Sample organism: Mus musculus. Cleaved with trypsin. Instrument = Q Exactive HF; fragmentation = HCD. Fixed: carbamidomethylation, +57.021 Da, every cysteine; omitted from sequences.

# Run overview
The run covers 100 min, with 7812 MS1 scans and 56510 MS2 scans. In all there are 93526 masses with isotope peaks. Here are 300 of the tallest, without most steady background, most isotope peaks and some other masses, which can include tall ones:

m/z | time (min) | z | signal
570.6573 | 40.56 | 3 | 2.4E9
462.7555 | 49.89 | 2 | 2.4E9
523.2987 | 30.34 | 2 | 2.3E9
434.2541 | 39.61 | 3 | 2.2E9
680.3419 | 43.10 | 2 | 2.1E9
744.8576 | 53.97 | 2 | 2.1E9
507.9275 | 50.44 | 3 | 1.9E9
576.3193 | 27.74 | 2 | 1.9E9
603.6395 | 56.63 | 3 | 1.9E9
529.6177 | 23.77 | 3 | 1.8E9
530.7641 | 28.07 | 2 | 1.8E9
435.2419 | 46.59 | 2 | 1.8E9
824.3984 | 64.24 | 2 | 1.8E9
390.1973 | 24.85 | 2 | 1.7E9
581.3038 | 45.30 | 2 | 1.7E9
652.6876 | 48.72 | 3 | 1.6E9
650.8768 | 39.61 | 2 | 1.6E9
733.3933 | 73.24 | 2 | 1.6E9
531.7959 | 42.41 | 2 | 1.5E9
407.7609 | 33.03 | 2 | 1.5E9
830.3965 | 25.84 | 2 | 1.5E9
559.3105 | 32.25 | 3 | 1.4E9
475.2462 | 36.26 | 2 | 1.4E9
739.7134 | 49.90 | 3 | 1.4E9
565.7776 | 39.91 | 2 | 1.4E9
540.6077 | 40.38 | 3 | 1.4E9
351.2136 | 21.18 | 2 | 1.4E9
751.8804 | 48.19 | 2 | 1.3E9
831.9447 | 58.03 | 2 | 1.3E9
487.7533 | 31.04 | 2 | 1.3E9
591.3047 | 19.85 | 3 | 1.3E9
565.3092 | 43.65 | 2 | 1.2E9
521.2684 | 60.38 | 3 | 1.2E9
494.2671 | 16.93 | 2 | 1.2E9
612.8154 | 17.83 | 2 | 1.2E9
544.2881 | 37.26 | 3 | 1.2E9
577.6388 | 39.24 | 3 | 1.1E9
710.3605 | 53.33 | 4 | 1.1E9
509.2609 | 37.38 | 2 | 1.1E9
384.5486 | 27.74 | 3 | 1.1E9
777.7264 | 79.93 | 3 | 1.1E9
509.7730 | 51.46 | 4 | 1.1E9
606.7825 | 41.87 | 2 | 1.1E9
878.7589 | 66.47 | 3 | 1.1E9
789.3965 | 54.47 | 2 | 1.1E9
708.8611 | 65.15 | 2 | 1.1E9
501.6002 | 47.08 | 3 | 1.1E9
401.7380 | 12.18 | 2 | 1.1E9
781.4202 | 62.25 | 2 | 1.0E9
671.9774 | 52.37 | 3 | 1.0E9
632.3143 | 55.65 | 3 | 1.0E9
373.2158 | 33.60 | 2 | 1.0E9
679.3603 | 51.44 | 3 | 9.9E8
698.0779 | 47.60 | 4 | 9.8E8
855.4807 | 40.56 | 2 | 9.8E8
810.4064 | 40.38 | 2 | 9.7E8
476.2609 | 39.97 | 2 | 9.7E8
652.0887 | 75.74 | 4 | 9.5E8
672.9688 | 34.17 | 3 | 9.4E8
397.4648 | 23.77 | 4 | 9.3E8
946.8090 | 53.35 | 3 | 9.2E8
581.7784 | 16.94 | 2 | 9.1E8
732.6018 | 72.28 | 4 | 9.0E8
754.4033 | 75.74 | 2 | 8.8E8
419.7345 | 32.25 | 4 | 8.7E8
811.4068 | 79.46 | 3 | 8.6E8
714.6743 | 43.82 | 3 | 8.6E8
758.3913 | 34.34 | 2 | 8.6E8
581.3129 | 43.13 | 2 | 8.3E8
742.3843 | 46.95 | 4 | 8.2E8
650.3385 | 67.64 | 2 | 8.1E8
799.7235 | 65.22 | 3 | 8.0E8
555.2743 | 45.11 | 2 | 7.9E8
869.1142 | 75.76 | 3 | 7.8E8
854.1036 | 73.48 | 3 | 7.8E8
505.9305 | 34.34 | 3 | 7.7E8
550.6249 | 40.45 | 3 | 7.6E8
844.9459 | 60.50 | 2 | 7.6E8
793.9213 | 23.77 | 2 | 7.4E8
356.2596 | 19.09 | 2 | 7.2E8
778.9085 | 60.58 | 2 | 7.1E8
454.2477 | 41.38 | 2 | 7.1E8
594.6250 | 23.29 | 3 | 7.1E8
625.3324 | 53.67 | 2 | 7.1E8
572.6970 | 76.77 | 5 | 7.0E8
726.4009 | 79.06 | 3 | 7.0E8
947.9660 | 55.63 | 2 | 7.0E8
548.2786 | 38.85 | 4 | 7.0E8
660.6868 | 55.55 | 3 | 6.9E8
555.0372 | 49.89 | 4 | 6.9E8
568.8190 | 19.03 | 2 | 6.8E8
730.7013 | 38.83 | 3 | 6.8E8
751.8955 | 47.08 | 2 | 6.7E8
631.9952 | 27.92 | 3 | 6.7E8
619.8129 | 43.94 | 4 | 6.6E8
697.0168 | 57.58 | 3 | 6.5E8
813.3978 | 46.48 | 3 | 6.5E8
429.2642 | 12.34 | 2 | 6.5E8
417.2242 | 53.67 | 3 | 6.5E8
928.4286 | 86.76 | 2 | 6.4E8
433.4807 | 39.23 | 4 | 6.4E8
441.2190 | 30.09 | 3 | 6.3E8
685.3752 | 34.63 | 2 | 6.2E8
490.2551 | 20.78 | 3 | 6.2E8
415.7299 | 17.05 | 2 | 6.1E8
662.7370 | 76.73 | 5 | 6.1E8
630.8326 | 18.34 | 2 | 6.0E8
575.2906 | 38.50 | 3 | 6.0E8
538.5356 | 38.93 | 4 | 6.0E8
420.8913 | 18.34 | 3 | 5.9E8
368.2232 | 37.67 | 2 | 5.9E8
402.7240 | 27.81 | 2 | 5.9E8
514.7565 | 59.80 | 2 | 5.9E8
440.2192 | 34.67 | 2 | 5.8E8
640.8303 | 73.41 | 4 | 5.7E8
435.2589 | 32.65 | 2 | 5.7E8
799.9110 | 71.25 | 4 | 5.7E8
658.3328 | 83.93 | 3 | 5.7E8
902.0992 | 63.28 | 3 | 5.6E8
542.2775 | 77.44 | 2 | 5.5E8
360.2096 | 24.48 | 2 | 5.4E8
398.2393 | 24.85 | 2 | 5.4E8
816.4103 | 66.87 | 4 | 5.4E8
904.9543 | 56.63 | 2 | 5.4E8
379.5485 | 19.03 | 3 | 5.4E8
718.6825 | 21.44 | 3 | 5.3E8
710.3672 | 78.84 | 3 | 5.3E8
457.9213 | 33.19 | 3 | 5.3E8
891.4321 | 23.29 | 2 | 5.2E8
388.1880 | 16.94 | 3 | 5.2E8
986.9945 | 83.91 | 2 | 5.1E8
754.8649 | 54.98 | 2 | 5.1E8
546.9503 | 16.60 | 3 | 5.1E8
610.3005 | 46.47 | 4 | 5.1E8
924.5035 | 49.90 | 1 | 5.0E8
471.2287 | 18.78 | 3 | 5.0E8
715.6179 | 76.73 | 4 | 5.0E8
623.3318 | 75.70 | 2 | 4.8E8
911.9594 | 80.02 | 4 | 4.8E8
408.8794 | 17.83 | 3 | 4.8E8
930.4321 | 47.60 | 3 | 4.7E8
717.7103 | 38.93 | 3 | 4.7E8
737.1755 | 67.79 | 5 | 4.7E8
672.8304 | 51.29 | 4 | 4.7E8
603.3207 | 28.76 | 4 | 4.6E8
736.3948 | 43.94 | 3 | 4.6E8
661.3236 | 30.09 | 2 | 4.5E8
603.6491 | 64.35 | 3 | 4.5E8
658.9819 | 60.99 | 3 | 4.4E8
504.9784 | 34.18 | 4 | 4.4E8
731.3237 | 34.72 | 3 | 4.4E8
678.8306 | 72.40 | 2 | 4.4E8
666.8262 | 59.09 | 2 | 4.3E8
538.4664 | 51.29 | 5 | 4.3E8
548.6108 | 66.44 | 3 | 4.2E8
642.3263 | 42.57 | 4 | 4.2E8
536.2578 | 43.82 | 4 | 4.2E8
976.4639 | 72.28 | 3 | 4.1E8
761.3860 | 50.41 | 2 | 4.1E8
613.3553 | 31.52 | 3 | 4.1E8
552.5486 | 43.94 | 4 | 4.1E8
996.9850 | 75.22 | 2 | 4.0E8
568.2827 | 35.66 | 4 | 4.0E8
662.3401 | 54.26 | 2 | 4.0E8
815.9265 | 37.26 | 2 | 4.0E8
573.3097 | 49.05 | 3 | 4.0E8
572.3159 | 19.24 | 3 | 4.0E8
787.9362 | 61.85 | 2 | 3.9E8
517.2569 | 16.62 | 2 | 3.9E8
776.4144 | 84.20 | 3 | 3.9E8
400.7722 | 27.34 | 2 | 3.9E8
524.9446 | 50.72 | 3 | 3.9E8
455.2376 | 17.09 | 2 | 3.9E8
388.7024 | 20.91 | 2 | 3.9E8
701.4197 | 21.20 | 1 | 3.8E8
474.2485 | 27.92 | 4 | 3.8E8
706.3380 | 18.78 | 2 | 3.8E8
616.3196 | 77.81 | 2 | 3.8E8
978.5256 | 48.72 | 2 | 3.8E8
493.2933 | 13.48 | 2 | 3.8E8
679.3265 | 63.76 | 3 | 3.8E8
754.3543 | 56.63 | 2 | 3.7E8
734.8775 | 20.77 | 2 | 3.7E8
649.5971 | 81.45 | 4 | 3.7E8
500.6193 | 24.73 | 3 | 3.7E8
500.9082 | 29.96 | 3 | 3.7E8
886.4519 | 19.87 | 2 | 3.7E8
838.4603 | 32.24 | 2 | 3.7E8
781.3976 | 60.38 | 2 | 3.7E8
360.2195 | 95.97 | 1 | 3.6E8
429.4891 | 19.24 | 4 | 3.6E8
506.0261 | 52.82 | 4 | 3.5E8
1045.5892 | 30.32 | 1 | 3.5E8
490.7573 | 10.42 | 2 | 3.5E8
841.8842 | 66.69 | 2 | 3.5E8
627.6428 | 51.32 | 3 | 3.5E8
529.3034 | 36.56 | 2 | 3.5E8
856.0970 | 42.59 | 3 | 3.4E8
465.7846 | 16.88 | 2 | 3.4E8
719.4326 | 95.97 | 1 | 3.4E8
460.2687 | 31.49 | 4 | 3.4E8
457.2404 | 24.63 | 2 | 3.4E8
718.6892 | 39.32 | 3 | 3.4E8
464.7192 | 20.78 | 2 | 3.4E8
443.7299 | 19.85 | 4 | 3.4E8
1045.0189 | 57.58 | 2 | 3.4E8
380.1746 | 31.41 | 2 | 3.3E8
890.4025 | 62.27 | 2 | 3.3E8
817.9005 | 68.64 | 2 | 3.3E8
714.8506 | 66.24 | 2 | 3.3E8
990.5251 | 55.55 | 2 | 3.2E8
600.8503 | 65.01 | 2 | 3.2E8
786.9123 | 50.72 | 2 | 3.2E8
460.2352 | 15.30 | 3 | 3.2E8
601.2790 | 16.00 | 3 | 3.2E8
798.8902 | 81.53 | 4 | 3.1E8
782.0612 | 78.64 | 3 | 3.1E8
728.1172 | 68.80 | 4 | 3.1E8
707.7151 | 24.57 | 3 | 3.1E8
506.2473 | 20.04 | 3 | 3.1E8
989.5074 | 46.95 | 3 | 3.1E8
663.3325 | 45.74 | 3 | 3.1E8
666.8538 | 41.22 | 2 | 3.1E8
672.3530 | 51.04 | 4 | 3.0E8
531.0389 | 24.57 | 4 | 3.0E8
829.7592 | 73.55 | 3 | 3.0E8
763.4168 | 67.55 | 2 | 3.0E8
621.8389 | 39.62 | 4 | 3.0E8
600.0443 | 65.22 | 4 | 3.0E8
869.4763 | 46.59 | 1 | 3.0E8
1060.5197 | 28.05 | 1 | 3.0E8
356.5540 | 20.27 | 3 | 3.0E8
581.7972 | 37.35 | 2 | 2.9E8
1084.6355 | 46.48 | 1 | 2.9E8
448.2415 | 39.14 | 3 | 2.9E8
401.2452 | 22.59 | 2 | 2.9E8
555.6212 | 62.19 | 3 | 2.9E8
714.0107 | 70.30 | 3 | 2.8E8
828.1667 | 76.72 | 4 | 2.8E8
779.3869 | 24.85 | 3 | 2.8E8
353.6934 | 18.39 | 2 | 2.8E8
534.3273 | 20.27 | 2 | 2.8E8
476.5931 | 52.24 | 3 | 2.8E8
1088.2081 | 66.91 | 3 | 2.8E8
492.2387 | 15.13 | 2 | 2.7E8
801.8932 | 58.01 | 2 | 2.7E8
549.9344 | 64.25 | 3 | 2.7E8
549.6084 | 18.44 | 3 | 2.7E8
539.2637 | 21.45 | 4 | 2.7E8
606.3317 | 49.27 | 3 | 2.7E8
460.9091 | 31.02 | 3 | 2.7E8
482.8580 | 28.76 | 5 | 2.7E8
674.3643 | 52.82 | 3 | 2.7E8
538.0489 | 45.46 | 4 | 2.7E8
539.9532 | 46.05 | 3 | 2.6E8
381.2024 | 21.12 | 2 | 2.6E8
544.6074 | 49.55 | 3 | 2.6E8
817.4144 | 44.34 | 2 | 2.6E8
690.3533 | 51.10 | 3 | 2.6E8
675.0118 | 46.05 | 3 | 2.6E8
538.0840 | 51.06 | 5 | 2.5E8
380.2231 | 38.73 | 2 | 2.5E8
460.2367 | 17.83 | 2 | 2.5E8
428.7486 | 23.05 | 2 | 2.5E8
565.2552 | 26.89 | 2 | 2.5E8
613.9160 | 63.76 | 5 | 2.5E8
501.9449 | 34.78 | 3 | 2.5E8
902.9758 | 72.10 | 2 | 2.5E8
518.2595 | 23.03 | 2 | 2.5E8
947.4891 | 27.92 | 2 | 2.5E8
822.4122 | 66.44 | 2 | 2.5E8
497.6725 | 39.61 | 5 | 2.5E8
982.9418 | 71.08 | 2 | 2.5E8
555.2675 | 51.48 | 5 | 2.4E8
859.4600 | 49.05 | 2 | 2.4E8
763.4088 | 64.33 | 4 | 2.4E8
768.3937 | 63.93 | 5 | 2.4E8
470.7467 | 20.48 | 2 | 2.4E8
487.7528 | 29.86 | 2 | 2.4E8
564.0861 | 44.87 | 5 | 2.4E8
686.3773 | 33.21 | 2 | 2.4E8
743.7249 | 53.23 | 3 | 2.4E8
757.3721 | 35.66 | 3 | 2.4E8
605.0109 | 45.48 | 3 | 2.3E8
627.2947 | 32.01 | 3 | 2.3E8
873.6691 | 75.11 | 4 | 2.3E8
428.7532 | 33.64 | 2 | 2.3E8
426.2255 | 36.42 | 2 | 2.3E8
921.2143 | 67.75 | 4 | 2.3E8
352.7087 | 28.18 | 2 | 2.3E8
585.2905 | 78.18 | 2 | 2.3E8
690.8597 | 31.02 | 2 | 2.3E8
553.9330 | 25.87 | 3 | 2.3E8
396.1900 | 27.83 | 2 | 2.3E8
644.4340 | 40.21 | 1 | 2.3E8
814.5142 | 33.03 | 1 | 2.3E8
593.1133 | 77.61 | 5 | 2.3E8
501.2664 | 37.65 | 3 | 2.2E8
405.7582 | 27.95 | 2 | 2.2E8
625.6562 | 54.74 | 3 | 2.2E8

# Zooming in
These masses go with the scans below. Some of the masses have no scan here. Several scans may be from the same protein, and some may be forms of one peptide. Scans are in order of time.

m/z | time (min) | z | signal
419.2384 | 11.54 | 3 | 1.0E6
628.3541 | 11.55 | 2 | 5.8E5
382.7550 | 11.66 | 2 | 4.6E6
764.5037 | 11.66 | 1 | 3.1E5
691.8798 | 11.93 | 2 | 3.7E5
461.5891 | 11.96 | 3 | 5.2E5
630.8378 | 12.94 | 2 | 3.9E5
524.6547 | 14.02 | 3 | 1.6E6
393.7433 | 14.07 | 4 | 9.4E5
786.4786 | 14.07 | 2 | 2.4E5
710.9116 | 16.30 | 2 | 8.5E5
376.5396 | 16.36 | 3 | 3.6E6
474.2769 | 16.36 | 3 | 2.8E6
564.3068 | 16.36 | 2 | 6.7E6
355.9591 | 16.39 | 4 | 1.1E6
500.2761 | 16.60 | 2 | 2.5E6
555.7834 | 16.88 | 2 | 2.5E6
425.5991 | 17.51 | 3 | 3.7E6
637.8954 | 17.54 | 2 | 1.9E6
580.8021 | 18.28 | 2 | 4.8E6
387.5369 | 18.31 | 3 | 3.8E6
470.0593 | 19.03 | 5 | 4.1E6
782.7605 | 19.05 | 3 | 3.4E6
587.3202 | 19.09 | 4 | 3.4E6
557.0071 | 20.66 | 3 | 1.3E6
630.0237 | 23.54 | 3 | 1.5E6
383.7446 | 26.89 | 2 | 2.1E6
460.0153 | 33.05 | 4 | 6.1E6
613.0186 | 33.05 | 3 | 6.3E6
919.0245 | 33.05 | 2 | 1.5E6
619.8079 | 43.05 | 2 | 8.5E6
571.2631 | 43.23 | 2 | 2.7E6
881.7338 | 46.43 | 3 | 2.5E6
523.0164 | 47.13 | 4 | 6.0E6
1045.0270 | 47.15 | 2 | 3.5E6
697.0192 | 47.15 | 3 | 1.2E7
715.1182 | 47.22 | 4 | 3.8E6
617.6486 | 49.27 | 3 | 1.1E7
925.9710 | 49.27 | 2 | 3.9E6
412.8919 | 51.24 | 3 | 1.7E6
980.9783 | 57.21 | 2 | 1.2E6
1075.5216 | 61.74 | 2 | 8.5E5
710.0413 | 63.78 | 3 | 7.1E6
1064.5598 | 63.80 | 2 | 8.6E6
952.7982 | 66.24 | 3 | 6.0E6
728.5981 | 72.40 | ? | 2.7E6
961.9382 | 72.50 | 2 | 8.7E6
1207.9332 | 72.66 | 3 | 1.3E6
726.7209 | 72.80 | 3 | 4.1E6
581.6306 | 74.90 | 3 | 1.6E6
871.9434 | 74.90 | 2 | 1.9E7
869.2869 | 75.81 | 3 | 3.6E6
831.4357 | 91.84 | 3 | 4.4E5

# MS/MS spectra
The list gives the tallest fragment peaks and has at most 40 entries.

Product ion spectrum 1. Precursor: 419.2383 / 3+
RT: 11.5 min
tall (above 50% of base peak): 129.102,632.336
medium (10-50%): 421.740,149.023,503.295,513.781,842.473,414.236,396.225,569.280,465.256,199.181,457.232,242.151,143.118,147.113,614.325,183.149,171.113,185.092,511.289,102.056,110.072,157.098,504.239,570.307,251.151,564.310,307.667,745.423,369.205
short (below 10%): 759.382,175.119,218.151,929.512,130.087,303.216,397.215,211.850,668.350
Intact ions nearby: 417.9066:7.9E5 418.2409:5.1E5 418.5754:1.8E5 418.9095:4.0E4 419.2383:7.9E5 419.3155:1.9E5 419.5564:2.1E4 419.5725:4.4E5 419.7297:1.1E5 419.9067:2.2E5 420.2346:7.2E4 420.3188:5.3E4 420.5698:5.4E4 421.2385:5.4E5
Peptide call: KTPSPIEAERK
Match confidence: 99%
Protein: Titin (Ttn, A2ASS6)
Peak annotations:
102.056,immonium E
129.102,y1-H2O
130.087,y1-NH3
147.113,y1
157.098,int PS-CO
185.092,int PS
303.216,y2
307.667,y5-H2O++
396.225,b4-H2O
397.215,b4-NH3
414.236,b4
421.740,y7++
465.256,y8++
503.295,y4
511.289,b5
513.781,y9++
564.310,y10++
614.325,y5-H2O
632.336,y5
745.423,y6
842.473,y7
929.512,y8

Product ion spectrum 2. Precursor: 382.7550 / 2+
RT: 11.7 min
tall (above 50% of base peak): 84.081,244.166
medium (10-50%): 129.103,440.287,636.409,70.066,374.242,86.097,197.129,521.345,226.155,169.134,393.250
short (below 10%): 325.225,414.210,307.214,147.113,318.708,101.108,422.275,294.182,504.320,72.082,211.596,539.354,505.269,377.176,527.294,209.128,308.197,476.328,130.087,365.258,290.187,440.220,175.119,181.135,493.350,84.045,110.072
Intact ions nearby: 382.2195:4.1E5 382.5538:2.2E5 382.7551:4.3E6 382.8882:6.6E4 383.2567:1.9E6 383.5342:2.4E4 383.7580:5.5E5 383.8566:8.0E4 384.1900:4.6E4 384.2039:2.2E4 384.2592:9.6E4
Peptide call: KPVPVPK
Match confidence: 99%
Protein: Titin (Ttn, A2ASS6)
Peak annotations:
70.066,immonium P
72.082,immonium V
84.081,immonium K-NH3
101.108,a1
129.103,y1-H2O
130.087,y1-NH3
147.113,y1
169.134,int PV-CO
197.129,int PV
209.128,b2-NH3
226.155,b2
244.166,y2
294.182,int PVP
307.214,b3-H2O
308.197,b3-NH3
318.708,y6++
325.225,b3
374.242,p-NH3++
393.250,int PVPV
422.275,b4
440.287,y4
493.350,a5
504.320,b5-NH3
521.345,b5
539.354,y5
636.409,y6

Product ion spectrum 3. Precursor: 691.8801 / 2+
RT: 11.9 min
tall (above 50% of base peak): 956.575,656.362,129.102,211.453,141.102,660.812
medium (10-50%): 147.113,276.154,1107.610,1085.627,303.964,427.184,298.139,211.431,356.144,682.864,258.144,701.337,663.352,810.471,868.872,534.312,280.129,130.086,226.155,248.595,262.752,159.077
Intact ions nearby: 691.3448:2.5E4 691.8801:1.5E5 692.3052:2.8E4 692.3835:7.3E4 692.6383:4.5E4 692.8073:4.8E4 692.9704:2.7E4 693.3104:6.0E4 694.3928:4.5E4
Peptide call: APEEPKKVVEEK
Match confidence: 90%
Protein: Titin (Ttn, A2ASS6)
Peak annotations:
129.102,y1-H2O
130.086,y1-NH3
141.102,a2
147.113,y1
226.155,int PK
258.144,y2-H2O
276.154,y2
280.129,b3-H2O
298.139,b3
356.144,int PEE
427.184,b4
534.312,y9-H2O++
656.362,y11++
682.864,p-H2O++
956.575,y8
1085.627,y9
1107.610,b10

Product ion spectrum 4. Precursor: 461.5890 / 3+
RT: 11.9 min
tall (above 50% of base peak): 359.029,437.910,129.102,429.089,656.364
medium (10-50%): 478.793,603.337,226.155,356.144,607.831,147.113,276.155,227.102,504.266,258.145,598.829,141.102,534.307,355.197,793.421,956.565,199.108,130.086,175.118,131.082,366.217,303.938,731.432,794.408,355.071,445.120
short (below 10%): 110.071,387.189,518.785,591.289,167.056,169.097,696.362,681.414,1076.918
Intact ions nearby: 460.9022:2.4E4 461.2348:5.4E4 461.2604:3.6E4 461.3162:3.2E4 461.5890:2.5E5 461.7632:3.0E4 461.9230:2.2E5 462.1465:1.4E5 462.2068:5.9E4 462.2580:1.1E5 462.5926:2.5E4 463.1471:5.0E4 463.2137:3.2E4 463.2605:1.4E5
Same neutral mass as scan 3, at another charge and at about the same time. The peaks in common include scan 3's y1, y2, y8 and y11++.
Peptide call: APEEPKKVVEEK
Match confidence: 99%
Protein: Titin (Ttn, A2ASS6)
Peak annotations:
129.102,y1-H2O
130.086,y1-NH3
141.102,a2
147.113,y1
169.097,b2
258.145,y2-H2O
276.155,y2
355.197,int EPK
356.144,int PEE
366.217,y6++
387.189,y3-H2O
437.910,y11+++
478.793,y8++
504.266,y4
534.307,y9-H2O++
598.829,y10-H2O++
603.337,y5
607.831,y10++
656.364,y11++
731.432,y6
956.565,y8

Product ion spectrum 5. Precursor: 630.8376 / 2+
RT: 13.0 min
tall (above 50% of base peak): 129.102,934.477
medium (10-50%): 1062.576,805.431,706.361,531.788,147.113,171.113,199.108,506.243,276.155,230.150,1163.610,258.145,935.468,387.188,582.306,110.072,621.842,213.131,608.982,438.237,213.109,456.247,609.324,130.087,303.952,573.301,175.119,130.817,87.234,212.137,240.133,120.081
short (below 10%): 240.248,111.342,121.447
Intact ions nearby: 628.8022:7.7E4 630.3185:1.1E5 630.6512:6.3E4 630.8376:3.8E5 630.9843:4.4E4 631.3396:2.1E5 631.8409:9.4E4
Peptide call: PTKEVTVTEEK
Match confidence: 99%
Protein: Titin (Ttn, A2ASS6)
Peak annotations:
129.102,y1-H2O
130.087,y1-NH3
147.113,y1
171.113,a2
199.108,b2
230.150,int TK
258.145,y2-H2O
276.155,y2
387.188,y3-H2O
438.237,b4-H2O
456.247,b4
506.243,y4
531.788,y9++
573.301,y10-H2O++
582.306,y10++
621.842,p-H2O++
706.361,y6
805.431,y7
934.477,y8
1062.576,y9
1163.610,y10

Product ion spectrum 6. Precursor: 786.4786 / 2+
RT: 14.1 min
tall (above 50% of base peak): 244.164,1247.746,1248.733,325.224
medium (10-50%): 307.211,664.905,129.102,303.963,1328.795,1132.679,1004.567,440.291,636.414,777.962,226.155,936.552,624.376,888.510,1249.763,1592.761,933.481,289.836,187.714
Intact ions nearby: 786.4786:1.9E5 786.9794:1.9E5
Relative to scan 2, this peptide measures about 807.45 Da heavier. Shared peaks include that scan's b2, b3, y2, y4 and y6. Moved by the same mass: that scan's b5 to 1328.795 (b12 here).
Peptide call: KPVPEEKKPVPVPK
Match confidence: 90%
Protein: Titin (Ttn, A2ASS6)
Peak annotations:
129.102,y1-H2O
226.155,b2
244.164,y2
307.211,b3-H2O
325.224,b3
440.291,y4
624.376,y11++
636.414,y6
664.905,b12++
777.962,p-NH3++
936.552,b8
1132.679,b10
1247.746,y11
1328.795,b12

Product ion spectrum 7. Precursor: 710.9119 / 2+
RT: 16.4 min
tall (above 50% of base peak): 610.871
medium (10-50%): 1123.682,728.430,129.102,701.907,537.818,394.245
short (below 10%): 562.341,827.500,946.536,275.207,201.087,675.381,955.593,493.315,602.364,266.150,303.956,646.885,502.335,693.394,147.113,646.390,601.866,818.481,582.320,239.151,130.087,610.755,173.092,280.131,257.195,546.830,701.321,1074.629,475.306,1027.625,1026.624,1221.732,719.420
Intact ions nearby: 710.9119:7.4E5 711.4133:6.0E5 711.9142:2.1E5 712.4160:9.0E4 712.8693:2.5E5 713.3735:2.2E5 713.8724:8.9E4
Peptide call: EAPPAKVPEVQKK
Match confidence: 99%
Protein: Titin (Ttn, A2ASS6)
Peak annotations:
129.102,y1-H2O
130.087,y1-NH3
147.113,y1
173.092,a2
201.087,b2
257.195,y2-H2O
266.150,int APP
275.207,y2
280.131,b3-H2O
394.245,int PPAK
493.315,int PPAKV
502.335,y4
562.341,y10++
582.320,int PEVQK
601.866,y11-H2O++
602.364,y11-NH3++
610.871,y11++
646.390,y12++
646.885,y12++ 13C
675.381,b7-H2O
693.394,b7
701.907,p-H2O++
728.430,y6
827.500,y7
955.593,y8
1026.624,y9
1027.625,y9 13C
1123.682,y10

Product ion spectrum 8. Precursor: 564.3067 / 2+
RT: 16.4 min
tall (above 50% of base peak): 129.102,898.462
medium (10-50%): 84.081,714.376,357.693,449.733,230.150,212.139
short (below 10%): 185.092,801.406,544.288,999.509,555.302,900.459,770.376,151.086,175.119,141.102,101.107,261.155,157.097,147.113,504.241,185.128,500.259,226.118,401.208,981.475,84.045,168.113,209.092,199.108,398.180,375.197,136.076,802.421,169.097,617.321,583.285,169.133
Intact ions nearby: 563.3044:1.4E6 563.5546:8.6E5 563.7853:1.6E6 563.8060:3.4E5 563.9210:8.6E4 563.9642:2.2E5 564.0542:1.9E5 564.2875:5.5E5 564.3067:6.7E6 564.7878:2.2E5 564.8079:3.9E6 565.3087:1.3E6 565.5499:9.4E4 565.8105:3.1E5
Compared with scan 1, this peptide measures about 128.09 Da lighter. Shifted by that mass: scan 1's y2 to 175.119 (y1 here), y4 to 375.197 (y3 here), y5 to 504.241 (y4 here), y6 to 617.321 (y5 here), y7 to 714.376 (y6 here).
Peptide call: KTPSPIEAER
Match confidence: 99%
Protein: Titin (Ttn, A2ASS6)
Peak annotations:
84.045,immonium E-H2O
84.081,immonium K-NH3
101.107,a1
157.097,int PS-CO
175.119,y1
185.092,int PS
199.108,int TP
212.139,b2-H2O
230.150,b2
357.693,y6++
375.197,y3
401.208,y7++
449.733,y8++
500.259,y9++
504.241,y4
555.302,p-H2O++
617.321,y5
714.376,y6
801.406,y7
898.462,y8
999.509,y9

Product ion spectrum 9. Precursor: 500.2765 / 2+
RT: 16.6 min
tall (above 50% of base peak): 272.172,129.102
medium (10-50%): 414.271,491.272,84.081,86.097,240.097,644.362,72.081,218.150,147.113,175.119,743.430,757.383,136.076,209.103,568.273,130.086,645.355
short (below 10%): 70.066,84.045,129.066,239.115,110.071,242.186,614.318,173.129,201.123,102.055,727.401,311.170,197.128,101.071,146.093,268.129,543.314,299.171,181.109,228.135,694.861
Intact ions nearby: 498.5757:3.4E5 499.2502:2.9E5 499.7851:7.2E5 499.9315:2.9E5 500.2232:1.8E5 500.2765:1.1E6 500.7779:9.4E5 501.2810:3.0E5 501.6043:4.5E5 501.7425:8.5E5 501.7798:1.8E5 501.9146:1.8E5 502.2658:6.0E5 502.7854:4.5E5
Peptide call: QQVTEPVAK
Match confidence: 99%
Protein: Titin (Ttn, A2ASS6)
Peak annotations:
70.066,immonium P
72.081,immonium V
84.045,immonium E-H2O
84.081,immonium K-NH3
101.071,a1
102.055,immonium E
129.102,y1-H2O
130.086,y1-NH3
147.113,y1
201.123,y2-NH3
218.150,y2
239.115,b2-H2O
240.097,b2-NH3
414.271,y4
491.272,p-H2O++
543.314,y5
568.273,b5-H2O
644.362,y6
743.430,y7

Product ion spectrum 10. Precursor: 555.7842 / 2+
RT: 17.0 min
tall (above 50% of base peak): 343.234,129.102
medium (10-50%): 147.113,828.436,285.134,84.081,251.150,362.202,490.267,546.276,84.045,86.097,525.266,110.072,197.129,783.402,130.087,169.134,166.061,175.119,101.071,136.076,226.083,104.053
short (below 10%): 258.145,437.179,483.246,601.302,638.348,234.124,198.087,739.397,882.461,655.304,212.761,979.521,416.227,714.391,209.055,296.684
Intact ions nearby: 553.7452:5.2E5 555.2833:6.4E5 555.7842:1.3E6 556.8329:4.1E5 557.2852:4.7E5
Peptide call: MPVKDTTYR
Match confidence: 90%
Also possible: QNQTLYSQK selected as M+1 (confidence 5%)
Protein: Titin (Ttn, A2ASS6)
Peak annotations (top candidate):
84.081,immonium K-NH3
104.053,immonium M
136.076,immonium Y
175.119,y1
490.267,y8++
655.304,y5
783.402,y6
882.461,y7
979.521,y8
Likely also present: FHNLNAGPSR (2+), giving b2 285.134, y4 416.227, y6 601.302, y7 714.391, y8 828.436

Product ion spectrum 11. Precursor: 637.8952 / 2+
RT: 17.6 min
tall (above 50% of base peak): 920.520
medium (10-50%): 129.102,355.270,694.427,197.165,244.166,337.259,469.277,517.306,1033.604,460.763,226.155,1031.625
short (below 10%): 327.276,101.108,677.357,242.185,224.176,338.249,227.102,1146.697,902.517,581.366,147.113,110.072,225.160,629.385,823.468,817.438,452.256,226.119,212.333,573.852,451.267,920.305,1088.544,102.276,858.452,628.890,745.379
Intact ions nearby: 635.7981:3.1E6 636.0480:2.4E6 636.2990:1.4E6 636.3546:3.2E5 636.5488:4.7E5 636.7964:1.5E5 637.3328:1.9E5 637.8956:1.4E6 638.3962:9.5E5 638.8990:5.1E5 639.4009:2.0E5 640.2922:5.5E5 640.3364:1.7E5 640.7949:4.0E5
Peptide call: KLLPEPKPQPK
Match confidence: 99%
Protein: Titin (Ttn, A2ASS6)
Peak annotations:
101.108,a1
129.102,y1-H2O
147.113,y1
224.176,b2-H2O
225.160,b2-NH3
226.119,int PQ
226.155,y2-H2O
227.102,int PE
242.185,b2
244.166,y2
327.276,a3
337.259,b3-H2O
355.270,b3
451.267,y4-H2O
460.763,y8++
469.277,y4
517.306,y9++
573.852,y10++
581.366,b5
628.890,p-H2O++
629.385,p-NH3++
677.357,int PEPKPQ
694.427,y6
823.468,y7
902.517,y8-H2O
920.520,y8
1031.625,b9
1033.604,y9
1146.697,y10

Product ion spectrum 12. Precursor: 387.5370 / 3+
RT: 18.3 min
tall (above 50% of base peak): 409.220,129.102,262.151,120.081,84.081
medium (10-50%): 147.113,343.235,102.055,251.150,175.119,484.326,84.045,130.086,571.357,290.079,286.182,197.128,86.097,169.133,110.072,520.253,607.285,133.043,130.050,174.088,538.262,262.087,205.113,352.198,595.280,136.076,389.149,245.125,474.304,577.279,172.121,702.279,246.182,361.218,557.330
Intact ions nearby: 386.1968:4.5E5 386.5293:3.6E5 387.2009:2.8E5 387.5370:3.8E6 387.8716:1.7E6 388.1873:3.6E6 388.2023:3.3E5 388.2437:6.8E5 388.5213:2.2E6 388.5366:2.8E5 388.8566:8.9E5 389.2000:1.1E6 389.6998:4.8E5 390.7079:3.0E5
Peptide call: CEVSKDVPVK
Match confidence: 99%
Protein: Titin (Ttn, A2ASS6)
Peak annotations:
84.045,immonium E-H2O
84.081,immonium K-NH3
102.055,immonium E
129.102,y1-H2O
130.086,y1-NH3
133.043,a1
147.113,y1
172.121,y3++
246.182,y2
262.087,a2
290.079,b2
343.235,y3
389.149,b3
557.330,y5
702.279,b6-NH3
Likely also present: LHTESGEFSR (3+), giving y1 175.119, b2 251.150, y2 262.151, b3 352.198, y3 409.220, y4 538.262, y5 595.280

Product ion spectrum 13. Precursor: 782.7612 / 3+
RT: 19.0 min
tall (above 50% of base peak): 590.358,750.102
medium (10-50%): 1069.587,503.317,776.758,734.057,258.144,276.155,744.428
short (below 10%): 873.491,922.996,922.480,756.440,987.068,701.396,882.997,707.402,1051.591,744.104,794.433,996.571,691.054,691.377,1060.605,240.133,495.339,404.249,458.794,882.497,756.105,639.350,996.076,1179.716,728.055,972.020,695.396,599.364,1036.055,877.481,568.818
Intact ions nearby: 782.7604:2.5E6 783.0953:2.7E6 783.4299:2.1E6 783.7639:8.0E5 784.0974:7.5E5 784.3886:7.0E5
Peptide call: LKPRPPARPPS[Phospho]PPKEDVKEK
Match confidence: 85%
Protein: Titin (Ttn, A2ASS6)
Peak annotations:
258.144,y2-H2O
276.155,y2
404.249,y3
458.794,b8++
495.339,b4
503.317,y4
590.358,b11-H3PO4++
639.350,b11++
750.102,p-H3PO4+++
776.758,p-H2O+++
873.491,b16-H3PO4++
877.481,y16-H3PO4++
922.480,b16++
972.020,b17++
987.068,b18-H3PO4++
1036.055,b18++
1069.587,y9
1179.716,b11-H3PO4

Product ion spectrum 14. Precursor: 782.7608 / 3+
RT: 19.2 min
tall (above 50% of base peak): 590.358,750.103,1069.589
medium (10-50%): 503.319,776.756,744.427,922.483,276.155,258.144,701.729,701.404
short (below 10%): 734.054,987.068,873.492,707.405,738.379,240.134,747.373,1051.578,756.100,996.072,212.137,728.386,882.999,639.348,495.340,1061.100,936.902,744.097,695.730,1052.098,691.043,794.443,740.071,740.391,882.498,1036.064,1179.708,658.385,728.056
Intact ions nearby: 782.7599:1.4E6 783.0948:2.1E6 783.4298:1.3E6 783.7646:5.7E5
The same precursor as scan 13 and at about the same time. Recurring here: that scan's b4, b11++, b16++, b18++, y2, y4 and y9.
Peptide call: LKPRPPARPPS[Phospho]PPKEDVKEK
Match confidence: 60%
Protein: Titin (Ttn, A2ASS6), if the peptide is right
Peak annotations:
258.144,y2-H2O
276.155,y2
495.340,b4
503.319,y4
590.358,b11-H3PO4++
639.348,b11++
750.103,p-H3PO4+++
776.756,p-H2O+++
873.492,b16-H3PO4++
922.483,b16++
987.068,b18-H3PO4++
1036.064,b18++
1051.578,y9-H2O
1069.589,y9
1179.708,b11-H3PO4

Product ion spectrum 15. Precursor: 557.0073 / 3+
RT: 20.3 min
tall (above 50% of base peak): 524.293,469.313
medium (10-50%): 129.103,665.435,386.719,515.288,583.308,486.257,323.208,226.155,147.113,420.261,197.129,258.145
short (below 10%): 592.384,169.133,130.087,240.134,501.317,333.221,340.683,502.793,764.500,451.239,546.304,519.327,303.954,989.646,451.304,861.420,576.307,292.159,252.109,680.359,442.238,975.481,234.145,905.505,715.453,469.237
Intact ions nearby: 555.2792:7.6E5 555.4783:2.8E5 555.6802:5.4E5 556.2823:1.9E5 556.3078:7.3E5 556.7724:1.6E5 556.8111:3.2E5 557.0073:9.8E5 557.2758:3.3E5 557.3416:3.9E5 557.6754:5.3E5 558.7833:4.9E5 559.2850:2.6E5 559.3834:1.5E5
Peptide call: KPVPEEKPPVPVPKK
Match confidence: 60%
Also possible: KPVPEEKPVPPVPKK (confidence 15%); KPVPEEKPPVVPPKK (confidence 15%)
Protein: Titin (Ttn, A2ASS6), if the peptide is right
Peak annotations (top candidate):
129.103,y1-H2O
130.087,y1-NH3
147.113,y1
226.155,b2
340.683,b6++
680.359,b6
764.500,y7
905.505,b8
989.646,y9

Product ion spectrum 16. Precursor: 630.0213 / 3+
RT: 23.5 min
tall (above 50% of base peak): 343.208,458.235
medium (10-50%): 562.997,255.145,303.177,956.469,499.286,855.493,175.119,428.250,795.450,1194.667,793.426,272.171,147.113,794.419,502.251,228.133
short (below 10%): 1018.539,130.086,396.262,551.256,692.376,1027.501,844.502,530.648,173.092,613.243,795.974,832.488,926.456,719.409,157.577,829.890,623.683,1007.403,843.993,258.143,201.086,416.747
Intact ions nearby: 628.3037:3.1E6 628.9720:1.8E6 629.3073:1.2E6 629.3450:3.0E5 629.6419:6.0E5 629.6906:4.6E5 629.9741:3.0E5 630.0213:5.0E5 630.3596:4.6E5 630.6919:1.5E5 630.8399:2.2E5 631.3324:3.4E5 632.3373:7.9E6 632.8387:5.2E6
Peptide call: EAPPAKVPEIPKKPEEK selected as M+1
Match confidence: 80%
Protein: Titin (Ttn, A2ASS6), if the peptide is right
Peak annotations:
130.086,y1-NH3
147.113,y1
173.092,a2
201.086,b2
258.143,y2-H2O
428.250,y7++
502.251,y4
530.648,y14+++
562.997,y15+++
623.683,p-H2O+++
843.993,y15++
855.493,y7
1194.667,y10

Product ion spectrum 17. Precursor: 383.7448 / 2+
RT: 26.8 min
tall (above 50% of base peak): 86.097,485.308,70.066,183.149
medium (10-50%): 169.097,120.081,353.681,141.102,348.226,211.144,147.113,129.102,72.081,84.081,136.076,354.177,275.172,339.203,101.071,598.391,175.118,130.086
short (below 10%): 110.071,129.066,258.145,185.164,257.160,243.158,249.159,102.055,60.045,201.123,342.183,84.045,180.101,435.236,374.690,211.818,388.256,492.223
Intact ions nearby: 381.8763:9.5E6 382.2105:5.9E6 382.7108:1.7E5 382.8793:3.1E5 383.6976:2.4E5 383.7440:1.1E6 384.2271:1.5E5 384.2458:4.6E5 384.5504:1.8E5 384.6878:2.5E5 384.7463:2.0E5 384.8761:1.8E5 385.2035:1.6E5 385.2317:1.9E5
Peptide call: APLPIQK
Match confidence: 99%
Protein: Titin (Ttn, A2ASS6)
Peak annotations:
70.066,immonium P
84.045,immonium Q-NH3
84.081,immonium K-NH3
86.097,immonium L/I
101.071,immonium Q
129.102,y1-H2O
130.086,y1-NH3
141.102,a2
147.113,y1
169.097,b2
183.149,int PL-CO
211.144,int PL
243.158,y4++
257.160,y2-H2O
258.145,y2-NH3
275.172,y2
339.203,int PIQ
348.226,y6++
388.256,y3
485.308,y4
598.391,y5

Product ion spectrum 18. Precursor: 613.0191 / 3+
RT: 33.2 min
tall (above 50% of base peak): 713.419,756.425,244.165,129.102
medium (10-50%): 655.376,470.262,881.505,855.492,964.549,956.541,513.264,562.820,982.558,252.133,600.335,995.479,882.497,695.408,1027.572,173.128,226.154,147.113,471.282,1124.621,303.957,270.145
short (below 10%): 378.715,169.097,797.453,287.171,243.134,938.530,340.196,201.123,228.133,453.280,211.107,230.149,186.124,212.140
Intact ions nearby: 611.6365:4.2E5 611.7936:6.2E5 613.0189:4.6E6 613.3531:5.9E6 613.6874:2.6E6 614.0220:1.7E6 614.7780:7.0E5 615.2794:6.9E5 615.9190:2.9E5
Peptide call: AGTKIELPATVTGKPEPK
Match confidence: 99%
Protein: Titin (Ttn, A2ASS6)
Peak annotations:
129.102,y1-H2O
147.113,y1
169.097,int PA
173.128,int TV-CO
186.124,int GK
201.123,int TV
212.140,int TK-H2O
226.154,y2-H2O
230.149,int TK
243.134,int IE
244.165,y2
252.133,int PAT-H2O
270.145,int PAT
287.171,int GTK
340.196,b4-H2O
378.715,y7++
453.280,b5-H2O
470.262,y4
562.820,y11++
600.335,b6
655.376,y6
695.408,b7-H2O
713.419,b7
756.425,y7
797.453,b16++
855.492,y8
881.505,b9
938.530,y9-H2O
956.541,y9
964.549,b10-H2O
982.558,b10
1027.572,y10
1124.621,y11

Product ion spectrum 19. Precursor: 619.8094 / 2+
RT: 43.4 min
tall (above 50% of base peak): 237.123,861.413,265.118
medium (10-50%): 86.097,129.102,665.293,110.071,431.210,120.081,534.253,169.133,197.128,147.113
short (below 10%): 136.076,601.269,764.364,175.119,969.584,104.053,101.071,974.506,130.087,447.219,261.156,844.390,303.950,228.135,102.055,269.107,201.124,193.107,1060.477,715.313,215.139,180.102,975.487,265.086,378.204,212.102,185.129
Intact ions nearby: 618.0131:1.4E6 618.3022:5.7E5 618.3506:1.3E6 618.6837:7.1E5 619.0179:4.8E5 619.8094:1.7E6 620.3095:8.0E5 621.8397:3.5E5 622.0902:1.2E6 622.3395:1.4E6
Peptide call: TYIPVMSGENK
Match confidence: 99%
Protein: Titin (Ttn, A2ASS6)
Peak annotations:
86.097,immonium L/I
102.055,immonium E
104.053,immonium M
129.102,y1-H2O
130.087,y1-NH3
136.076,immonium Y
147.113,y1
169.133,int PV-CO
197.128,int PV
237.123,a2
261.156,y2
265.118,b2
378.204,b3
431.210,y8++
447.219,y4
534.253,y5
601.269,int PVMSGE
665.293,y6
764.364,y7
844.390,y8-NH3
861.413,y8
974.506,y9

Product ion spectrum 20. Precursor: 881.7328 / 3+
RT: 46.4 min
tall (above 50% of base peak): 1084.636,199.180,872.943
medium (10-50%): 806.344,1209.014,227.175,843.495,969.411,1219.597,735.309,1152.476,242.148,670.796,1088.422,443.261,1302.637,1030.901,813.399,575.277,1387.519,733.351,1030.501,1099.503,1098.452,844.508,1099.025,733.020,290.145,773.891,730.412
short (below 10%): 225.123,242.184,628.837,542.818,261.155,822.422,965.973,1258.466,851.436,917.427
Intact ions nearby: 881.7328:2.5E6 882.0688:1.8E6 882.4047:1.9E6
Peptide call: LIIKDCRLEDECEYACGVEDR
Match confidence: 99%
Protein: Titin (Ttn, A2ASS6)
Peak annotations:
199.180,a2
227.175,b2
242.184,int IK
290.145,y2
575.277,y5
628.837,b10++
735.309,y6
806.344,y7
969.411,y8
1030.901,y16++
1088.422,y17++
1098.452,y9
1152.476,y18++
1209.014,y19++
1387.519,y11

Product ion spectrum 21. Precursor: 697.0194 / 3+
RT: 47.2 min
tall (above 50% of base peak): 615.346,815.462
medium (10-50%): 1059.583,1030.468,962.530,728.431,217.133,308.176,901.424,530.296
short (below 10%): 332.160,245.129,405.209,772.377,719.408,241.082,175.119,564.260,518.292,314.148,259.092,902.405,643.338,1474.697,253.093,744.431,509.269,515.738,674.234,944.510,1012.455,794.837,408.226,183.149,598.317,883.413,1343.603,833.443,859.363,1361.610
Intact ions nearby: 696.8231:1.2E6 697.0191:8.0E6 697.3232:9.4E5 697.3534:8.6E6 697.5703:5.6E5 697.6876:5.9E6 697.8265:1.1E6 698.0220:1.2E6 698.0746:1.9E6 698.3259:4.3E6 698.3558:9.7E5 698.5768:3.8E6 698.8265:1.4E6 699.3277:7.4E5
Peptide call: KKGEAEEEEPFSLPLTER
Match confidence: 99%
Protein: Titin (Ttn, A2ASS6)
Peak annotations:
175.119,y1
217.133,int PF-CO
241.082,int EE-H2O
245.129,int PF
259.092,int EE
308.176,y5++
314.148,int PFS-H2O
332.160,int PFS
405.209,y3
515.738,b9++
518.292,y4
530.296,y9++
564.260,b10++
598.317,y5-NH3
615.346,y5
643.338,b6
728.431,y6
772.377,b7
815.462,y7
883.413,b8-H2O
901.424,b8
944.510,y8-H2O
962.530,y8
1012.455,b9-H2O
1030.468,b9
1059.583,y9
1343.603,b12-H2O
1361.610,b12
1474.697,b13

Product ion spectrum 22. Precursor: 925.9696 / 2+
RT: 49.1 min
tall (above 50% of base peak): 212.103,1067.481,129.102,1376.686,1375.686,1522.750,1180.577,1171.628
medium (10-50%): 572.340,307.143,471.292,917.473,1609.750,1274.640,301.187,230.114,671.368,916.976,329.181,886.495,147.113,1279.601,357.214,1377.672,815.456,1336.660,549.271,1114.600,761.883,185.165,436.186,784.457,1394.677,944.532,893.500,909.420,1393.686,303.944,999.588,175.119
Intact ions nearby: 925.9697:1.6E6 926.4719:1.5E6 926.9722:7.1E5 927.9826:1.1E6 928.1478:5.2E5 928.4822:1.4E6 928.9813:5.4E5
Peptide call: GTAVFTCDIAKDTPNIK
Match confidence: 99%
Protein: Titin (Ttn, A2ASS6)
Peak annotations:
129.102,y1-H2O
147.113,y1
212.103,b3-H2O
230.114,b3
301.187,a4
329.181,b4
357.214,y3-NH3
471.292,y4
572.340,y5
761.883,y13++
815.456,y7
886.495,y8
916.976,p-H2O++
917.473,p-H2O++ 13C
999.588,y9
1114.600,y10
1274.640,y11
1279.601,b12
1375.686,y12
1376.686,y12 13C
1522.750,y13

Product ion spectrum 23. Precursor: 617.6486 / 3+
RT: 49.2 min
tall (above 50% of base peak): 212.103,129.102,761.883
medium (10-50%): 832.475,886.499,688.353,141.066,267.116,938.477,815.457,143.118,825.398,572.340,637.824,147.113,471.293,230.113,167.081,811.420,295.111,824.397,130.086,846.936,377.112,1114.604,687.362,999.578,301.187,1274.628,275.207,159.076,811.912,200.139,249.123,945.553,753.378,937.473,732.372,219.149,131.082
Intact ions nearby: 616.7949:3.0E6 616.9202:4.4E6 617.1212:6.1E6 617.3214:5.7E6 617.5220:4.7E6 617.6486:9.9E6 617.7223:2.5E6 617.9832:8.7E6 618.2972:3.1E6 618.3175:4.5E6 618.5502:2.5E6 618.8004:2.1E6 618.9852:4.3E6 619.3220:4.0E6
The same neutral mass as scan 22, in a different charge state and at about the same time. The peaks in common include scan 22's y4, y5, y7, y8, y9, y10, y11 and y13++.
Peptide call: GTAVFTCDIAKDTPNIK
Match confidence: 99%
Protein: Titin (Ttn, A2ASS6)
Peak annotations:
129.102,y1-H2O
130.086,y1-NH3
131.082,a2
141.066,b2-H2O
147.113,y1
159.076,b2
200.139,int AK
212.103,b3-H2O
230.113,b3
249.123,int FT
377.112,int TCD
471.293,y4
572.340,y5
637.824,y11++
687.362,y6
688.353,y12++
753.378,y13-NH3++
761.883,y13++
811.420,y14++
815.457,y7
846.936,y15++
886.499,y8
999.578,y9
1114.604,y10
1274.628,y11

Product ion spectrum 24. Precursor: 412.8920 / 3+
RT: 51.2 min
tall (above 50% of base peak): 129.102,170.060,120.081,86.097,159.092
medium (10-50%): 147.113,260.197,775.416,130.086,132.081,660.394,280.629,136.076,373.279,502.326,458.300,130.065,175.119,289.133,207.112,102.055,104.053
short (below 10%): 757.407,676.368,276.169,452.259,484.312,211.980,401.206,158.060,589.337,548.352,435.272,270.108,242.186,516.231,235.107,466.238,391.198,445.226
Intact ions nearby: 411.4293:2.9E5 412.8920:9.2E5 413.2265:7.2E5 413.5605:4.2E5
Peptide call: WFKN[Deamidated]GTEILK
Match confidence: 99%
Protein: Titin (Ttn, A2ASS6)
Peak annotations:
86.097,immonium L/I
102.055,immonium E
120.081,immonium F
129.102,y1-H2O
130.086,y1-NH3
147.113,y1
159.092,immonium W
242.186,y2-H2O
260.197,y2
276.169,int FK
280.629,b4-NH3++
373.279,y3
391.198,int FKN[Deamidated]
401.206,int GTEI
445.226,b3-NH3
452.259,y8++
484.312,y4-H2O
502.326,y4
660.394,y6
757.407,y7-H2O
775.416,y7

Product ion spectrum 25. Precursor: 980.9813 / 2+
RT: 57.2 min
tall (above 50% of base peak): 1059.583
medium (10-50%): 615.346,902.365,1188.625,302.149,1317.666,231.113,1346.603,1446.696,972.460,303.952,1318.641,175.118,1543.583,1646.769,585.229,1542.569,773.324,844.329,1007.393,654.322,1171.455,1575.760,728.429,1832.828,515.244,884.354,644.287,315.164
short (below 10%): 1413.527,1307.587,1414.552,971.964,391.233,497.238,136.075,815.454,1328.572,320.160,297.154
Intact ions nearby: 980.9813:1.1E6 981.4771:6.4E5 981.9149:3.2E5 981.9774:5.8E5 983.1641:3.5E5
Compared with scan 21, the neutral mass is about 128.09 Da lighter. The peaks in common include that scan's y1, y5, y6, y7 and y9. Moved by the same mass: scan 21's b6 to 515.244 (b5 here), b7 to 644.287 (b6 here), b8 to 773.324 (b7 here), b9 to 902.365 (b8 here), b13 to 1346.603 (b12 here).
Peptide call: KGEAEEEEPFSLPLTER
Match confidence: 99%
Protein: Titin (Ttn, A2ASS6)
Peak annotations:
175.118,y1
297.154,b3-H2O
315.164,b3
497.238,b5-H2O
515.244,b5
615.346,y5
644.287,b6
728.429,y6
773.324,b7
815.454,y7
884.354,b8-H2O
902.365,b8
971.964,p-H2O++
972.460,p-NH3++
1059.583,y9
1188.625,y10
1317.666,y11
1346.603,b12
1446.696,y12
1575.760,y13
1646.769,y14
1832.828,y16
Likely also present: FTAVEDQYYCVDCYK (2+), giving b3 320.160, y4 585.229, y6 844.329, y7 1007.393

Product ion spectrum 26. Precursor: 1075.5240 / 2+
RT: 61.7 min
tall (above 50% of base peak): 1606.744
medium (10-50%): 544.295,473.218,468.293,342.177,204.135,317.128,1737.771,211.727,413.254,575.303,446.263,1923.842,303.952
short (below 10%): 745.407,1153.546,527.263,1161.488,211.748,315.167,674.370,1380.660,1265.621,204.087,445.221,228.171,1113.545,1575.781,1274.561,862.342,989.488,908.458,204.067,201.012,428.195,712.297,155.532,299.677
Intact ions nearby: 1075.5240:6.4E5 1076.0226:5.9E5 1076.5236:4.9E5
Peptide call: VKNAMPEDIDEYAVEIEGK
Match confidence: 99%
Protein: Titin (Ttn, A2ASS6)
Peak annotations:
204.135,y2
228.171,b2
315.167,y3-H2O
317.128,int NAM
413.254,b4
445.221,int KNAM
446.263,y4
527.263,b5-NH3
544.295,b5
575.303,y5
674.370,y6
745.407,y7
908.458,y8
1113.545,b10
1265.621,y11
1380.660,y12
1606.744,y14
1737.771,y15

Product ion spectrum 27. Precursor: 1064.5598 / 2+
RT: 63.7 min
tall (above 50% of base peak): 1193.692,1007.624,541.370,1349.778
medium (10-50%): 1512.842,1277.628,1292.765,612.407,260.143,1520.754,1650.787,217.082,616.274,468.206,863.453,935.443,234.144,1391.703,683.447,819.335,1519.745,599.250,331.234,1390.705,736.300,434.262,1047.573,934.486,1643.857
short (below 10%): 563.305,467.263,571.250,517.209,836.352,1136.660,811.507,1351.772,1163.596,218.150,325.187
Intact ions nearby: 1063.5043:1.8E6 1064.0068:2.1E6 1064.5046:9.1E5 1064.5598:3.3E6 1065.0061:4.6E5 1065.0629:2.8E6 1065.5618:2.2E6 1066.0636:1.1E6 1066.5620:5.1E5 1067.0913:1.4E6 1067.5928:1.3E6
Peptide call: VAAENMYGVGEPVQAAPIIAK
Match confidence: 99%
Protein: Titin (Ttn, A2ASS6)
Peak annotations:
218.150,y2
325.187,int PVQ
331.234,y3
467.263,int PVQAA
468.206,b5-NH3
541.370,y5
599.250,b6-NH3
612.407,y6
616.274,b6
683.447,y7
811.507,y8
819.335,b8-NH3
836.352,b8
935.443,b9
1007.624,y10
1136.660,y11
1193.692,y12
1292.765,y13
1349.778,y14
1512.842,y15
1643.857,y16
Likely also present: SEMKMEIDDLASNVETVSK (2+), giving b2 217.082, y2 234.144, y4 434.262, y5 563.305, b6 736.300, y9 934.486, y10 1047.573, y12 1277.628, y13 1390.705, y14 1519.745, y15 1650.787

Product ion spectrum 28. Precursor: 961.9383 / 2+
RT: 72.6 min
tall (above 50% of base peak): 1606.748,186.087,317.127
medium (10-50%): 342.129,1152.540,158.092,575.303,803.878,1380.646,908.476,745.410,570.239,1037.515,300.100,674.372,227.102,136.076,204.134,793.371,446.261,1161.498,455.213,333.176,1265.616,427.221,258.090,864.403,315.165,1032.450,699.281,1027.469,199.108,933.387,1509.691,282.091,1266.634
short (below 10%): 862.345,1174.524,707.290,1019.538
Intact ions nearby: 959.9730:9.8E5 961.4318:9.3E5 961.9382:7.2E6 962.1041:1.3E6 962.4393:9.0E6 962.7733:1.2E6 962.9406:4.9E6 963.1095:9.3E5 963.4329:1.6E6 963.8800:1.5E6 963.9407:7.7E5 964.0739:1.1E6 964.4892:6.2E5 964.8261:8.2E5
Compared with scan 26, the neutral mass is about 227.17 Da lighter. Recurring here: that scan's y4, y5, y6, y7, y8, y11, y12 and y14. Moved by the same mass: that scan's b4 to 186.087 (b2 here), b5 to 317.127 (b3 here).
Peptide call: NAMPEDIDEYAVEIEGK
Match confidence: 99%
Protein: Titin (Ttn, A2ASS6)
Peak annotations:
136.076,immonium Y
158.092,a2
186.087,b2
199.108,int PE-CO
204.134,y2
227.102,int PE
300.100,b3-NH3
315.165,y3-H2O
317.127,b3
333.176,y3
342.129,int PED
446.261,y4
455.213,int PEDI
570.239,int PEDID
575.303,y5
674.372,y6
699.281,int PEDIDE
745.410,y7
803.878,y14++
908.476,y8
1037.515,y9
1152.540,y10
1265.616,y11
1380.646,y12
1509.691,y13
1606.748,y14

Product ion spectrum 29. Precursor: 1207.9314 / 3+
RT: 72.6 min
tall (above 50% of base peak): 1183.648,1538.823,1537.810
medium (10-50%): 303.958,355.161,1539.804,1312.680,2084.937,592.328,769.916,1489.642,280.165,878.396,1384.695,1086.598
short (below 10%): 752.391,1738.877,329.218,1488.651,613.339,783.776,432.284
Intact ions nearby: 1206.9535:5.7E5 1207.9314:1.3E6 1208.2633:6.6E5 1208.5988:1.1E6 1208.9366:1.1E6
Peptide call: VSAVNAAGEGPPGETEPVTVAEPQEPPTVELDVSVK with a sodium ion in place of a proton (+21.982 Da) (unlocalised)
Match confidence: 40%
Protein: Titin (Ttn, A2ASS6), if the peptide is right
Peak annotations:
355.161,int EPQ
432.284,y4
592.328,y11++
613.339,b7
878.396,b10
1086.598,y10
1183.648,y11
1312.680,y12
1488.651,b16
1489.642,b16 13C
1537.810,y14
1538.823,y14 13C
2084.937,b22

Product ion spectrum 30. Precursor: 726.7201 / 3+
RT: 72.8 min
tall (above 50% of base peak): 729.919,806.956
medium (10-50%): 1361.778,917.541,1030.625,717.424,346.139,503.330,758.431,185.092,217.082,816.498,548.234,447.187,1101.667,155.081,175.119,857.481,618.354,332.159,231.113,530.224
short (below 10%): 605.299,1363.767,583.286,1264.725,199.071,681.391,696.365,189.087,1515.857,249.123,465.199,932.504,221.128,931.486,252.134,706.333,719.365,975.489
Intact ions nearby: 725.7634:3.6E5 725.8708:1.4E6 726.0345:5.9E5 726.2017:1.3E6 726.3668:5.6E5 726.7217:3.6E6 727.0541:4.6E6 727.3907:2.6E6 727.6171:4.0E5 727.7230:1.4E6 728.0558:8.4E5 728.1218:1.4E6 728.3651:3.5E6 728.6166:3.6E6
Peptide call: DTFTTPGPPYALTVVDVTKR
Match confidence: 99%
Protein: Titin (Ttn, A2ASS6)
Peak annotations:
155.081,int PG
175.119,y1
189.087,a2
199.071,b2-H2O
217.082,b2
221.128,int TF-CO
231.113,int TF-H2O
249.123,int TF
252.134,int PGP
332.159,int PYA
346.139,b3-H2O
447.187,b4-H2O
465.199,b4
503.330,y4
548.234,b5-H2O
583.286,int PGPPYA
618.354,y5
681.391,y12++
717.424,y6
729.919,y13++
758.431,y14++
806.956,y15++
816.498,y7
857.481,y16++
917.541,y8
1030.625,y9
1101.667,y10
1264.725,y11
1361.778,y12
1515.857,y14

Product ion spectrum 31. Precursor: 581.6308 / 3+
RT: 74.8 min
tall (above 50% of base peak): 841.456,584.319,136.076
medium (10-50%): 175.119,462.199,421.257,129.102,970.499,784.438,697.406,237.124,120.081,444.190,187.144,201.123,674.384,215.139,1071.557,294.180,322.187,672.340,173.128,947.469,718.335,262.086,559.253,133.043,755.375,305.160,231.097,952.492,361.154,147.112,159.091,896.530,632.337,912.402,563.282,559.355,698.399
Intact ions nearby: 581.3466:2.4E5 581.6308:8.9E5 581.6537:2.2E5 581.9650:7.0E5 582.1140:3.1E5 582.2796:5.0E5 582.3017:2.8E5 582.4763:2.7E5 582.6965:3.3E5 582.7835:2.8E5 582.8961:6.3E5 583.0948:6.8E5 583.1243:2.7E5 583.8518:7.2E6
Peptide call: CTVTPLTEGSLYVFR
Match confidence: 99%
Protein: Titin (Ttn, A2ASS6)
Peak annotations:
120.081,immonium F
133.043,a1
136.076,immonium Y
173.128,int TV-CO
175.119,y1
187.144,int LT-CO
201.123,int TV
215.139,int LT
231.097,int TE
262.086,b2
305.160,y2-NH3
322.187,y2
361.154,b3
421.257,y3
444.190,b4-H2O
462.199,b4
559.253,b5
584.319,y4
632.337,y11-H2O++
672.340,b6
697.406,y5
755.375,b7-H2O
784.438,y6
841.456,y7
952.492,y8-H2O
970.499,y8
1071.557,y9

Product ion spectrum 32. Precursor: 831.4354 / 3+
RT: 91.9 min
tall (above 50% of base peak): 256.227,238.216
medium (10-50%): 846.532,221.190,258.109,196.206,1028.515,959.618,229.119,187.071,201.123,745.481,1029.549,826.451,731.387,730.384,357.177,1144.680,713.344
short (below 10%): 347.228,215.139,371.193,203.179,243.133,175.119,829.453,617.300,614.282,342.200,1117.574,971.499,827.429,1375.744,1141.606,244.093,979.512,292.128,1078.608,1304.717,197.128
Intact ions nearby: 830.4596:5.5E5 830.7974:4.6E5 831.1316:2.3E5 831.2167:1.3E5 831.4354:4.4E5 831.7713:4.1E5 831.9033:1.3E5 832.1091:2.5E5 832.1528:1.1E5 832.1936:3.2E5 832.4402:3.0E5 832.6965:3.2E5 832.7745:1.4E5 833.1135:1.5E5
Peptide call: LDQAGEVLYQACNAITTAILTVK
Match confidence: 90%
Protein: Titin (Ttn, A2ASS6)
Peak annotations:
201.123,a2
229.119,b2
258.109,int AGE
342.200,int EVL
347.228,y3
357.177,b3
614.282,b6
713.344,b7
745.481,y7
846.532,y8
959.618,y9
971.499,b9-H2O
1117.574,b10
1144.680,y11
1304.717,y12
1375.744,y13

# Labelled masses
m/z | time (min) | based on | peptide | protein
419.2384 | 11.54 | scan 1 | KTPSPIEAERK | Ttn
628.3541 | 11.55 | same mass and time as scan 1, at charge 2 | KTPSPIEAERK | Ttn
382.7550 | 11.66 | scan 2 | KPVPVPK | Ttn
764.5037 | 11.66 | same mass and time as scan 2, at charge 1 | KPVPVPK | Ttn
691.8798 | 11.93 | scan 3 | APEEPKKVVEEK | Ttn
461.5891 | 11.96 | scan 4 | APEEPKKVVEEK | Ttn
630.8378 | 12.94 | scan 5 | PTKEVTVTEEK | Ttn
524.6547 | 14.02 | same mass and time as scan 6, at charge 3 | KPVPEEKKPVPVPK | Ttn
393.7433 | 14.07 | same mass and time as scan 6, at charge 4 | KPVPEEKKPVPVPK | Ttn
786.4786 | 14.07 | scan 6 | KPVPEEKKPVPVPK | Ttn
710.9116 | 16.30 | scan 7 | EAPPAKVPEVQKK | Ttn
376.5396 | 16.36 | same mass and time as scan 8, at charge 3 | KTPSPIEAER | Ttn
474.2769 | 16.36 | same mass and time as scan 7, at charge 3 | EAPPAKVPEVQKK | Ttn
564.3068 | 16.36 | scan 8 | KTPSPIEAER | Ttn
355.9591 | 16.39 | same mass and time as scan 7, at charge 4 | EAPPAKVPEVQKK | Ttn
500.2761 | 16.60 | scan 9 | QQVTEPVAK | Ttn
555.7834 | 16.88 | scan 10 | MPVKDTTYR | Ttn
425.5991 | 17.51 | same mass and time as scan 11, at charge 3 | KLLPEPKPQPK | Ttn
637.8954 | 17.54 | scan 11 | KLLPEPKPQPK | Ttn
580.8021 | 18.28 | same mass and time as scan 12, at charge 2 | CEVSKDVPVK | Ttn
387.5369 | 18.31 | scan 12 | CEVSKDVPVK | Ttn
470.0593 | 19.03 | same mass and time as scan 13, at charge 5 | LKPRPPARPPS[Phospho]PPKEDVKEK | Ttn
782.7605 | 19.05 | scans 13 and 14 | LKPRPPARPPS[Phospho]PPKEDVKEK | Ttn
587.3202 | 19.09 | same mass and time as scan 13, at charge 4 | LKPRPPARPPS[Phospho]PPKEDVKEK | Ttn
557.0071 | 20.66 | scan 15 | KPVPEEKPPVPVPKK (uncertain) | Ttn, if the peptide is right
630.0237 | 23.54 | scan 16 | EAPPAKVPEIPKKPEEK selected as M+1 (uncertain) | Ttn, if the peptide is right
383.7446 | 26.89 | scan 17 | APLPIQK | Ttn
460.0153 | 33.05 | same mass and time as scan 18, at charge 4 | AGTKIELPATVTGKPEPK | Ttn
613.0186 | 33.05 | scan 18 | AGTKIELPATVTGKPEPK | Ttn
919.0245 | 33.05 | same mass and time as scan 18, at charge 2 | AGTKIELPATVTGKPEPK | Ttn
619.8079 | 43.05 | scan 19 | TYIPVMSGENK | Ttn
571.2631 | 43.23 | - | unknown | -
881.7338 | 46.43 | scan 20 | LIIKDCRLEDECEYACGVEDR | Ttn
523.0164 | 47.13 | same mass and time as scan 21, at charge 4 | KKGEAEEEEPFSLPLTER | Ttn
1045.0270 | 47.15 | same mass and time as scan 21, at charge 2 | KKGEAEEEEPFSLPLTER | Ttn
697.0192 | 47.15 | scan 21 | KKGEAEEEEPFSLPLTER | Ttn
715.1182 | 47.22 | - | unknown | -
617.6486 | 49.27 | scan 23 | GTAVFTCDIAKDTPNIK | Ttn
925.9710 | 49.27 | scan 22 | GTAVFTCDIAKDTPNIK | Ttn
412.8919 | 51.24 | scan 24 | WFKN[Deamidated]GTEILK | Ttn
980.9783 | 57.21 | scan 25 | KGEAEEEEPFSLPLTER | Ttn
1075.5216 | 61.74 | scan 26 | VKNAMPEDIDEYAVEIEGK | Ttn
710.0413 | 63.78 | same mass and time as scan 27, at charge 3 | VAAENMYGVGEPVQAAPIIAK | Ttn
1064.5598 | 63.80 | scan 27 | VAAENMYGVGEPVQAAPIIAK | Ttn
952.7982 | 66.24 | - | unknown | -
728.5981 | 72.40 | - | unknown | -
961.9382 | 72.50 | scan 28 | NAMPEDIDEYAVEIEGK | Ttn
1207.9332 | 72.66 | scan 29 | VSAVNAAGEGPPGETEPVTVAEPQEPPTVELDVSVK with a sodium ion in place of a proton (+21.982 Da); the site is not settled (only a guess) | Ttn, if the peptide is right
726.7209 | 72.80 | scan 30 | DTFTTPGPPYALTVVDVTKR | Ttn
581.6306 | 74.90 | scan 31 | CTVTPLTEGSLYVFR | Ttn
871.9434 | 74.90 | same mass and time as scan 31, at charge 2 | CTVTPLTEGSLYVFR | Ttn
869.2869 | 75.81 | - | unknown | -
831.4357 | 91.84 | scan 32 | LDQAGEVLYQACNAITTAILTVK | Ttn

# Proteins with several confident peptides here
- Scans 1, 2, 3, 4, 5, 6, 7, 8, 9, 10, 11, 12, 13, 17, 18, 19, 20, 21, 22, 23, 24, 25, 26, 27, 28, 30, 31 and 32: 26 peptides of Titin (Ttn, A2ASS6). These scans cover residues 10253-10265, 10589-10599, 10697-10703, 10712-10723, 10734-10742, 10860-10873, 12668-12687, 12725-12735, 12868-12878, 13110-13126, 13155-13173, 13249-13271, 13473-13482, 14106-14115, 14668-14688, 15493-15510, 15646-15666, 15724-15732, 15931-15945, 15968-15987, 16314-16324 and 16525-16542 of its 35213 residues. Scans 14, 15, 16 and 29 may belong here too.